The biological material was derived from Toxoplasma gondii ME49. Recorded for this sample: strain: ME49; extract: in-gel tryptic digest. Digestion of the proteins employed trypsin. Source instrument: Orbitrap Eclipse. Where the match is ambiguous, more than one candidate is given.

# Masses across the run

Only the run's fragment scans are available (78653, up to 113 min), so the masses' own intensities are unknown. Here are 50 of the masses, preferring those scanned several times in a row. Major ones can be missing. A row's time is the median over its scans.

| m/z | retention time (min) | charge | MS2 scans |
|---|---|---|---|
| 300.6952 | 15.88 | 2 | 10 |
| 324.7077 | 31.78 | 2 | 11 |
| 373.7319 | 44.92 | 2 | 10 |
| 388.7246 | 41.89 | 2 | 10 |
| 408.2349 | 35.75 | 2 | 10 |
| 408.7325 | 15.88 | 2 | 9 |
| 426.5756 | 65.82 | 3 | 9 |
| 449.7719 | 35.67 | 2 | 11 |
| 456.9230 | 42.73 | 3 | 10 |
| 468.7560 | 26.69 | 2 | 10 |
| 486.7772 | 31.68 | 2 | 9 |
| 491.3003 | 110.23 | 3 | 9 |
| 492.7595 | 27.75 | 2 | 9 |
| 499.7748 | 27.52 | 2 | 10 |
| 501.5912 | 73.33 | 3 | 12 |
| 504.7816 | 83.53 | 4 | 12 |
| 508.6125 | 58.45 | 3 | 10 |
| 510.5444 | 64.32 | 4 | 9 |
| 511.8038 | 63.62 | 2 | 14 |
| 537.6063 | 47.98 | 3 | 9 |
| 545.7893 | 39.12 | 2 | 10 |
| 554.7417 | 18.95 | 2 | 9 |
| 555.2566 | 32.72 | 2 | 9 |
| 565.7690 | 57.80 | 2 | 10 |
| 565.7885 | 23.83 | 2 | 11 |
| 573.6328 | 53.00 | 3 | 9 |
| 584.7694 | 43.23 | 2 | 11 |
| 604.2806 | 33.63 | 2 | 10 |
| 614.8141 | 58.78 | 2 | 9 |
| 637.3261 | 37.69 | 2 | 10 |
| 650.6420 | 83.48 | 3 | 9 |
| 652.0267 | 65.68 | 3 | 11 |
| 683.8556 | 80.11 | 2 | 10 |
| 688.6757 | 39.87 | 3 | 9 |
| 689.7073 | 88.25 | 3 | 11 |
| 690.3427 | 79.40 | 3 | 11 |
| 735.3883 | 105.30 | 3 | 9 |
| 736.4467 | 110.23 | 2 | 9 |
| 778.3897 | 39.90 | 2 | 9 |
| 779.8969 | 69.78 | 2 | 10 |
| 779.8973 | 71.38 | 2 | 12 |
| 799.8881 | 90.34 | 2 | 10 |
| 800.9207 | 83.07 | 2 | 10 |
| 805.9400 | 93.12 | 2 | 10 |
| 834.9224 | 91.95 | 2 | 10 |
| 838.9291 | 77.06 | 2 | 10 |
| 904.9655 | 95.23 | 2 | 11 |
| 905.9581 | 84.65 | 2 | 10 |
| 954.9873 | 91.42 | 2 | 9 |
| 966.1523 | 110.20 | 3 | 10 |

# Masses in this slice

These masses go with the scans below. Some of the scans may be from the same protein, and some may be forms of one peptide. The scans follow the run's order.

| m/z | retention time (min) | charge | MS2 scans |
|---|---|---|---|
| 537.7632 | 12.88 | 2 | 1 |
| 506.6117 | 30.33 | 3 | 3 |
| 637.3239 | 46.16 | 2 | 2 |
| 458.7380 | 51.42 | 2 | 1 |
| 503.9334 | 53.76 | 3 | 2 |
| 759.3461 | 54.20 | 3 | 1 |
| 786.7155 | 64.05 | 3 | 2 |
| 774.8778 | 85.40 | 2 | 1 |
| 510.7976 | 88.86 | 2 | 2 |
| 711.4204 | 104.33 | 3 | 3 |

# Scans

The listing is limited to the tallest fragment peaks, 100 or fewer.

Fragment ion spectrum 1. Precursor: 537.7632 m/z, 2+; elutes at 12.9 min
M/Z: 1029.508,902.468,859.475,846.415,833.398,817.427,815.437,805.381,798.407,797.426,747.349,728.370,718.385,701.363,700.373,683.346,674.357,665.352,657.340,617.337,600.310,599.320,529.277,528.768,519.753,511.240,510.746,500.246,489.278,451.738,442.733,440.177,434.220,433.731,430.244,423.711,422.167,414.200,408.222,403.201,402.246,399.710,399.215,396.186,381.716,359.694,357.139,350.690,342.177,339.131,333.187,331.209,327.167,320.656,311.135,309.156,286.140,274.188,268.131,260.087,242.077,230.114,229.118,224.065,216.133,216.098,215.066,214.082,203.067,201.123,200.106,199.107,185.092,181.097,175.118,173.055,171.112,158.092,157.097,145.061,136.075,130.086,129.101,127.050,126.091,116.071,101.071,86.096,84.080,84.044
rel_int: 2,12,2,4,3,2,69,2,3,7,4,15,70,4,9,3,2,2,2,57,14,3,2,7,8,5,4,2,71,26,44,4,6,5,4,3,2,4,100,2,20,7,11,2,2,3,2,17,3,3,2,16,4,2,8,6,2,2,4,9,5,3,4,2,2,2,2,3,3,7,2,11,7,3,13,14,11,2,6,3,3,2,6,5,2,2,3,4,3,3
Identified fragments: y1+ +R 175.118, y2+ +V 274.188, y3+ +G 331.209, y4+ +A 402.246, y5+ +S 489.278, y6+ +Q 617.337, y7+ +T 718.385, y7++ 359.694, y8+ +P 815.437, y8++ 408.222, y9+ +S 902.468, y9++ 451.738, b2+ +GD 173.055, b3+ +S 260.087, b4+ +P 357.139, y1-NH3+ 158.092, y6-H2O+ 599.320, y6-NH3+ 600.310, y7-H2O+ 700.373, y7-NH3+ 701.363, y7-H2O++ 350.690, y8-H2O+ 797.426, y8-NH3+ 798.407, y8-H2O++ 399.215, y8-NH3++ 399.710, y9-H2O++ 442.733, y10-H2O++ 500.246, b3-H2O+ 242.077, b4-H2O+ 339.131, b5-H2O+ 440.177, a2+ 145.061, internal GV-CO 129.101, internal GV 157.097, internal PT-CO 171.112, internal PT-H2O 181.097, internal SP 185.092, internal PT 199.107, internal DS 203.067, internal QS 216.098, internal TQ 230.114, internal SPT-H2O 268.131, internal SPT 286.140, internal PTQ-H2O 309.156, internal PTQ 327.167, internal SPTQ 414.200, Q-NH3 immonium 84.044, Q immonium 101.071
What it could be: {"GDSPTQSAGVR": "99%"}

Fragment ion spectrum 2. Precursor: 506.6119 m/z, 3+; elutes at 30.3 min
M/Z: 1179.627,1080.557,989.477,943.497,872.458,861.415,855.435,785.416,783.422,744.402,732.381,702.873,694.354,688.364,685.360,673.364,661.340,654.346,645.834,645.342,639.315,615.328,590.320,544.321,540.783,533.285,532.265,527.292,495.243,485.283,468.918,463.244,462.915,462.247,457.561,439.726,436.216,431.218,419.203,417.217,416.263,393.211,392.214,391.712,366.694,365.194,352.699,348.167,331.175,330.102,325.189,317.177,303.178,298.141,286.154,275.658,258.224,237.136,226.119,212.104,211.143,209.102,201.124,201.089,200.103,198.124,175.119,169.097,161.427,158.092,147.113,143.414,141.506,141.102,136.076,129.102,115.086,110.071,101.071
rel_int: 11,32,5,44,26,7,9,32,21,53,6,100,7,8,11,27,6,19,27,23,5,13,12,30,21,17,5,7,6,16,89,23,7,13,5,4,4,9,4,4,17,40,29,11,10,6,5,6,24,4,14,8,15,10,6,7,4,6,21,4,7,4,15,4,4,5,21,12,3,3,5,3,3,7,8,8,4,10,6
Identified fragments: y1+ +R 175.119, y2+ +Q 303.178, y3+ +I 416.263, y4+ +Q 544.321, y5+ +E 673.364, y6+ +A 744.402, y7+ +Q 872.458, y8+ +A 943.497, y9+ +H 1080.557, y9++ 540.783, y10+ +V 1179.627, y10++ 590.320, y11++ +Q 654.346, y12++ +P 702.873, y12+++ 468.918, b2+ +LP 211.143, y1-NH3+ 158.092, y2-NH3+ 286.154, y4-NH3+ 527.292, y7-NH3+ 855.435, y8-H2O++ 463.244, y9-NH3++ 532.265, y11-H2O++ 645.342, y11-NH3++ 645.834, y12-NH3++ 694.354, internal PQ-CO 198.124, internal AQ 200.103, internal AE 201.089, internal HA 209.102, internal PQ 226.119, internal VH 237.136, internal PQV 325.189, internal QVH 365.194, internal PQVH 462.247, internal PQVHA 533.285, internal PQVHAQ 661.340, Q immonium 101.071, H immonium 110.071
What it could be: {"LPQVHAQAEQIQR": "99%"}

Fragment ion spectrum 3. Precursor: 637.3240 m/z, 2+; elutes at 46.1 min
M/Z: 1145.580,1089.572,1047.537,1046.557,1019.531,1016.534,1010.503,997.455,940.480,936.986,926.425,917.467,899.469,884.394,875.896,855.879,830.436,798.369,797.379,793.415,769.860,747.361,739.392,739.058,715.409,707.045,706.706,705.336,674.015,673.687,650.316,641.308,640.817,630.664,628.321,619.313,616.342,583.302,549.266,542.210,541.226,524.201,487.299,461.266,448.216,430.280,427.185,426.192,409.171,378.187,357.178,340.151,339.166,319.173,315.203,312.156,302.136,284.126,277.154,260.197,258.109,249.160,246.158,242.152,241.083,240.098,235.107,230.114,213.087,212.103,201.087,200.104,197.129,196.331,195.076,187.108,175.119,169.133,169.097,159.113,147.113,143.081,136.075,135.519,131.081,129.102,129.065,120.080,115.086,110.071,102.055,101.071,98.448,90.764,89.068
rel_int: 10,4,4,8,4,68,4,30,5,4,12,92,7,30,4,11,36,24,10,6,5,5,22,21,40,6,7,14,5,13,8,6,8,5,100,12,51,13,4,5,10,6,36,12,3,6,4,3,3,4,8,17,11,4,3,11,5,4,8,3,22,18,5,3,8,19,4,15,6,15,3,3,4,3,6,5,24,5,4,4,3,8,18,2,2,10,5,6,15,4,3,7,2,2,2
Identified fragments: y1+ +R 175.119, y2+ +A 246.158, y4+ +AL 430.280, y5+ +G 487.299, y6+ +E 616.342, y7+ +V 715.409, y8+ +D 830.436, y9+ +S 917.467, y10+ +V 1016.534, y11+ +E 1145.580, b2+ +QE 258.109, b3+ +V 357.178, b2-H2O+ 240.098, b2-NH3+ 241.083, b3-H2O+ 339.166, b3-NH3+ 340.151, b4-NH3+ 427.185, b5-H2O+ 541.226, b5-NH3+ 542.210, a1+ 101.071, a2+ 230.114, parent-H2O++ 628.321, internal GA 129.065, internal VS-CO 159.113, internal VS-H2O 169.097, internal VS 187.108, internal GAL 242.152, internal VSD-H2O 284.126, internal VSD 302.136, E immonium 102.055
What it could be: {"QEVSDVEGALAR": "99%"}

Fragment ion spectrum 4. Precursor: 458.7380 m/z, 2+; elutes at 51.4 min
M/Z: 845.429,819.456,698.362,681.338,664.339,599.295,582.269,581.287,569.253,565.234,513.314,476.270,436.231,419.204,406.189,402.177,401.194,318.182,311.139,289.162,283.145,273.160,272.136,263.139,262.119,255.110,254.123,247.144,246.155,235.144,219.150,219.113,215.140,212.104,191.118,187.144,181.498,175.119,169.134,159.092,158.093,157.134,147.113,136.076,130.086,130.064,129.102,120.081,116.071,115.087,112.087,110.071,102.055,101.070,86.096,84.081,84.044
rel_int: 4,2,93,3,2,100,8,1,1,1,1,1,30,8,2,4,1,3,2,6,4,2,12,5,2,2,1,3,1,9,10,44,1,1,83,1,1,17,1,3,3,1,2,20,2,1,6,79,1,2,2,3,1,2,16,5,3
Identified fragments: y1+ +R 175.119, y2+ +N 289.162, y3+ +F 436.231, y4+ +Y 599.295, y5+ +V 698.362, y6+ +F 845.429, b2+ +AF 219.113, b3+ +V 318.182, y1-NH3+ 158.093, y2-NH3+ 272.136, y3-NH3+ 419.204, y4-H2O+ 581.287, y4-NH3+ 582.269, y5-NH3+ 681.338, a2+ 191.118, internal FV-CO 219.150, internal VY-CO 235.144, internal FV 247.144, internal FN 262.119, internal VY 263.139, internal YF-CO 283.145, internal YF 311.139, R-NH3 immonium 112.087, F immonium 120.081, Y immonium 136.076
What it could be: {"AFVYFNR": "99%"}

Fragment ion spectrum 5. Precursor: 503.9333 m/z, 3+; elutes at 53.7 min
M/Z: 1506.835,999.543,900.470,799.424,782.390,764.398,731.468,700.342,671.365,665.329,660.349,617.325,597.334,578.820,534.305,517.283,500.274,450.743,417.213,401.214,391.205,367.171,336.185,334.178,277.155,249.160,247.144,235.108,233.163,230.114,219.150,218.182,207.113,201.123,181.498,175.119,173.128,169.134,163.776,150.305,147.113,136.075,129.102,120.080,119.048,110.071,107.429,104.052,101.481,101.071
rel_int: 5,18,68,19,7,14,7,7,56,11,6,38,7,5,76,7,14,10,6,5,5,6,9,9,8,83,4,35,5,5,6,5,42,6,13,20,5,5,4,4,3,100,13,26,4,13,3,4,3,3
Identified fragments: y1+ +R 175.119, y4+ +PVY 534.305, y5+ +H 671.365, y5++ 336.185, y6+ +Q 799.424, y7+ +T 900.470, y7++ 450.743, y8+ +V 999.543, y8++ 500.274, y10++ +SF 617.325, b2+ +YI 277.155, y4-NH3+ 517.283, y6-NH3+ 782.390, a2+ 249.160, internal IS-CO 173.128, internal IS 201.123, internal SF-CO 207.113, internal FV-CO 219.150, internal TQ 230.114, internal SF 235.108, internal FV 247.144, internal SFV 334.178, internal TQH 367.171, Q immonium 101.071, H immonium 110.071, F immonium 120.080, Y immonium 136.075
What it could be: {"YISFVTQHPVYR": "99%"}

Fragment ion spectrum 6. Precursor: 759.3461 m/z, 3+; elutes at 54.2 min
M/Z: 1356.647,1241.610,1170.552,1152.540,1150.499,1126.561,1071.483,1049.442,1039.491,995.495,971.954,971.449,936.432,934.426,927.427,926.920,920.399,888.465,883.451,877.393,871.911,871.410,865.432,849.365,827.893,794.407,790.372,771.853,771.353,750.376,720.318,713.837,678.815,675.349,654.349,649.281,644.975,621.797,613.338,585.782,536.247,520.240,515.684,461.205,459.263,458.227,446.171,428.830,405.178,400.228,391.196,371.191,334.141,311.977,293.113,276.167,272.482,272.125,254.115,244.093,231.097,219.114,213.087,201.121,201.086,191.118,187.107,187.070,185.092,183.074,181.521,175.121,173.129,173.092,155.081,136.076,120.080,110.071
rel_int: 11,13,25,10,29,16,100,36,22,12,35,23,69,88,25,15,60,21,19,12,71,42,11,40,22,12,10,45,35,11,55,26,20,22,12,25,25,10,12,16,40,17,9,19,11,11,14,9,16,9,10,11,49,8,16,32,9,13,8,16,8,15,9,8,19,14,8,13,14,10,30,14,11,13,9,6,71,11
Identified fragments: y1+ +R 175.121, y2+ +T 276.167, y3+ +D 391.196, y4+ +E 520.240, y5+ +E 649.281, y6+ +A 720.318, y7+ +E 849.365, y8+ +A 920.399, y9+ +E 1049.442, y10+ +T 1150.499, b2+ +SP 185.092, b3+ +S 272.125, b4+ +V 371.191, b5+ +S 458.227, b7+ +PV 654.349, b10+ +GTA 883.451, b14+ 1356.647, b3-H2O+ 254.115, b9-H2O+ 794.407, b10-H2O+ 865.432
What it could be: {"SPSVSPVGTANETEAEAEEDTR": "99%"}

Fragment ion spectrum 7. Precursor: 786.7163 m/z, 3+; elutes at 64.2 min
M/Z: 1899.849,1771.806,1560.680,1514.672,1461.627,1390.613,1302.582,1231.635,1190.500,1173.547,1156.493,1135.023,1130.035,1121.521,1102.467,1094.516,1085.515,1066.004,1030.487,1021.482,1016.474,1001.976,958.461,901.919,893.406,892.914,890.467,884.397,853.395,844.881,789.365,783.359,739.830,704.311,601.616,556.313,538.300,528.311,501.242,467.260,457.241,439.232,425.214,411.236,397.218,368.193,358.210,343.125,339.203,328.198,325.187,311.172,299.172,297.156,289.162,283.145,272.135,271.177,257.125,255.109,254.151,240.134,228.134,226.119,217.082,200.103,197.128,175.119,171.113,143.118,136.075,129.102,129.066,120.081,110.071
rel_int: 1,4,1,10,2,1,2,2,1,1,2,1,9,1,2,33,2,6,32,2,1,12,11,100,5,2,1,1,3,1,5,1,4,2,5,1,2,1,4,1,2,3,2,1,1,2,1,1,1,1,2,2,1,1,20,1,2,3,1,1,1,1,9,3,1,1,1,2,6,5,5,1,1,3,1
Identified fragments: y1+ +R 175.119, y2+ +N 289.162, y4+ +PD 501.242, y11++ 704.311, y12++ +A 739.830, y13++ +V 789.365, y14++ +Q 853.395, y15++ +P 901.919, y16++ +L 958.461, y17++ +S 1001.976, y18++ +G 1030.487, y19++ +A 1066.004, y20++ +G 1094.516, y21++ +A 1130.035, b2+ +VA 171.113, b3+ +G 228.134, b4+ +A 299.172, b7+ +GSL 556.313, y2-NH3+ 272.135, y9-NH3+ 1156.493, y10-H2O+ 1302.582, y12-NH3+ 1461.627, y13-NH3+ 1560.680, y14-NH3++ 844.881, y15-H2O++ 892.914, y15-NH3++ 893.406, y18-H2O++ 1021.482, y20-H2O++ 1085.515, y21-NH3++ 1121.521, b6-H2O+ 425.214, b7-H2O+ 538.300, a2+ 143.118, a4+ 271.177, a7+ 528.311, internal AG 129.066, internal AGA 200.103, internal PQ 226.119, internal AGAG 257.125, internal PQV 325.187, internal LPQ 339.203, F immonium 120.081
What it could be: {"VAGAGSLPQVASFEEEREPDNR": "99%"}

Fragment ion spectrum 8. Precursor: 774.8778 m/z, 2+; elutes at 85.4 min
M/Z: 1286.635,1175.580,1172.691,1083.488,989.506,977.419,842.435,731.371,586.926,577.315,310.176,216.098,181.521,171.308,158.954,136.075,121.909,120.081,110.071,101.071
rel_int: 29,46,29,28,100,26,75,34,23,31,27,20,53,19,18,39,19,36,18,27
Identified fragments: y2+ +YK 310.176, y7+ 842.435, y8+ +F 989.506, y9+ +W 1175.580, y10-NH3+ 1286.635, internal SQ 216.098, Q immonium 101.071, F immonium 120.081, Y immonium 136.075
What it could be: {"TGSQWFSFQAVYK": "90%"}

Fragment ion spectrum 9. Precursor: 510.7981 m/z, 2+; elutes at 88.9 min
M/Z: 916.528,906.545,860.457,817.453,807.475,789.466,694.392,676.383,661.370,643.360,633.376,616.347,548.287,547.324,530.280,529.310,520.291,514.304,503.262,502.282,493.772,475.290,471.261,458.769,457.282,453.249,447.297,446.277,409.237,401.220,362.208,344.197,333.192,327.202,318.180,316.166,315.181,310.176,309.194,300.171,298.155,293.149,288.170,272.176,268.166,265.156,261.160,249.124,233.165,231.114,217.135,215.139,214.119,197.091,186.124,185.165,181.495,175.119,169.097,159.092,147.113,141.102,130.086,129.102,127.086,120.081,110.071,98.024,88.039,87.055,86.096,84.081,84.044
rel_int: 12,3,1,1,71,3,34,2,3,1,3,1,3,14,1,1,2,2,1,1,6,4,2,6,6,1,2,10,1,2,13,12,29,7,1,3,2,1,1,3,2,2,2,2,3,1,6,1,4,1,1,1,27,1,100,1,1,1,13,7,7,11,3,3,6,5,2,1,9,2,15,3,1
Identified fragments: y1+ +K 147.113, y2+ +W 333.192, y3+ +L 446.277, y4+ +T 547.324, y5+ +F 694.392, y6+ +L 807.475, y7+ +V 906.545, b2+ +NV 214.119, b3+ +L 327.202, y1-H2O+ 129.102, y1-NH3+ 130.086, y2-H2O+ 315.181, y2-NH3+ 316.166, y4-H2O+ 529.310, y5-H2O+ 676.383, y6-H2O+ 789.466, b2-NH3+ 197.091, b3-H2O+ 309.194, b3-NH3+ 310.176, a1+ 87.055, a2+ 186.124, parent-NH3++ 502.282, internal TL 215.139, internal FT-H2O 231.114, internal LF-CO 233.165, internal FT 249.124, internal LF 261.160, internal LW-CO 272.176, internal LW 300.171, internal LFT-H2O 344.197, internal LFT 362.208, internal TLW 401.220, internal LFTL 475.290, internal FTLW 548.287, K-NH3 immonium 84.081, L/I immonium 86.096, F immonium 120.081, W immonium 159.092
What it could be: {"NVLFTLWK": "99%"}

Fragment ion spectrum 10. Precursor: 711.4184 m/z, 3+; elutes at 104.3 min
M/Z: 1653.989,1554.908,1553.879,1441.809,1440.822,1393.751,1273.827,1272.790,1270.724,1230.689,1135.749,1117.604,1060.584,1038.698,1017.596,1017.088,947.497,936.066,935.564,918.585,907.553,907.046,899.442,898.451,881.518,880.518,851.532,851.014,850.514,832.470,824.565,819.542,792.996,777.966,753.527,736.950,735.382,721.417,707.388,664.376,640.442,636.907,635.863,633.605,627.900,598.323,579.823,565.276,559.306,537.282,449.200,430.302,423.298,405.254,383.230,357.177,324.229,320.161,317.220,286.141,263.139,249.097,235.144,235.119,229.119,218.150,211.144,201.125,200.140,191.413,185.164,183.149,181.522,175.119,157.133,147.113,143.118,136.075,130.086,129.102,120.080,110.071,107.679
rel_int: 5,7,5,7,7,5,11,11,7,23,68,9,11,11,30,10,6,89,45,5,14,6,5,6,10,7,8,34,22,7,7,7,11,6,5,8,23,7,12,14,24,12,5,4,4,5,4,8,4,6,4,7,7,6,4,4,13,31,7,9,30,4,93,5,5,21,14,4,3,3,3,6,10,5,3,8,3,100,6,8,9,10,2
Identified fragments: y1+ +K 147.113, y2+ +A 218.150, y3+ +V 317.220, y4+ +L 430.302, y6+ +PL 640.442, y7+ +L 753.527, y8+ +A 824.565, y10+ +TL 1038.698, y11+ +P 1135.749, y12+ +H 1272.790, y12++ 636.907, y15++ +LAQ 792.996, y16++ +D 850.514, y17++ +I 907.046, y18++ +G 935.564, y19++ +Y 1017.088, b2+ +VY 263.139, b3+ +G 320.161, y1-H2O+ 129.102, y1-NH3+ 130.086, y2-H2O+ 200.140, y2-NH3+ 201.125, y12-H2O++ 627.900, a2+ 235.144, internal LP-CO 183.149, internal LP 211.144, internal ID 229.119, internal HP 235.119, internal GID 286.141, internal LPL 324.229, internal PTLA 383.230, internal PLLV 423.298, H immonium 110.071, Y immonium 136.075, y16++ 13C 851.014, y18++ 13C 936.066
What it could be: {"VYGIDLAQHPTLALPLLVAK": "99%"}

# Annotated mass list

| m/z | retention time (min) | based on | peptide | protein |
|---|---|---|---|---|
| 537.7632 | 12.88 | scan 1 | GDSPTQSAGVR | Transmembrane protein (S8GU09) |
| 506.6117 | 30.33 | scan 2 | LPQVHAQAEQIQR | Transmembrane protein (S8GU09) |
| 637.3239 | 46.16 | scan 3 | QEVSDVEGALAR | Transmembrane protein (S8GU09) |
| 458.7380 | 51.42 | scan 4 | AFVYFNR | Transmembrane protein (S8GU09) |
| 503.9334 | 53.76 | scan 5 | YISFVTQHPVYR | Transmembrane protein (S8GU09) |
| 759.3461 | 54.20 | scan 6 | SPSVSPVGTANETEAEAEEDTR | Transmembrane protein (S8GU09) |
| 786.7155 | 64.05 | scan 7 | VAGAGSLPQVASFEEEREPDNR | Transmembrane protein (S8GU09) |
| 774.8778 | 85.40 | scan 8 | TGSQWFSFQAVYK | Transmembrane protein (S8GU09) |
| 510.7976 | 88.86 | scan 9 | NVLFTLWK | Transmembrane protein (S8GU09) |
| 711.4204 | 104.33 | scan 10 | VYGIDLAQHPTLALPLLVAK | Transmembrane protein (S8GU09) |

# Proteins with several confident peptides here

- Scans 1, 2, 3, 4, 5, 6, 7, 8, 9 and 10: 10 peptides of Transmembrane protein (TGME49_222300, S8GU09). These scans cover residues 928-940, 952-964, 996-1002, 1007-1014, 1028-1049, 1051-1072, 1121-1140, 1148-1159 and 1175-1197 of its 1476 residues.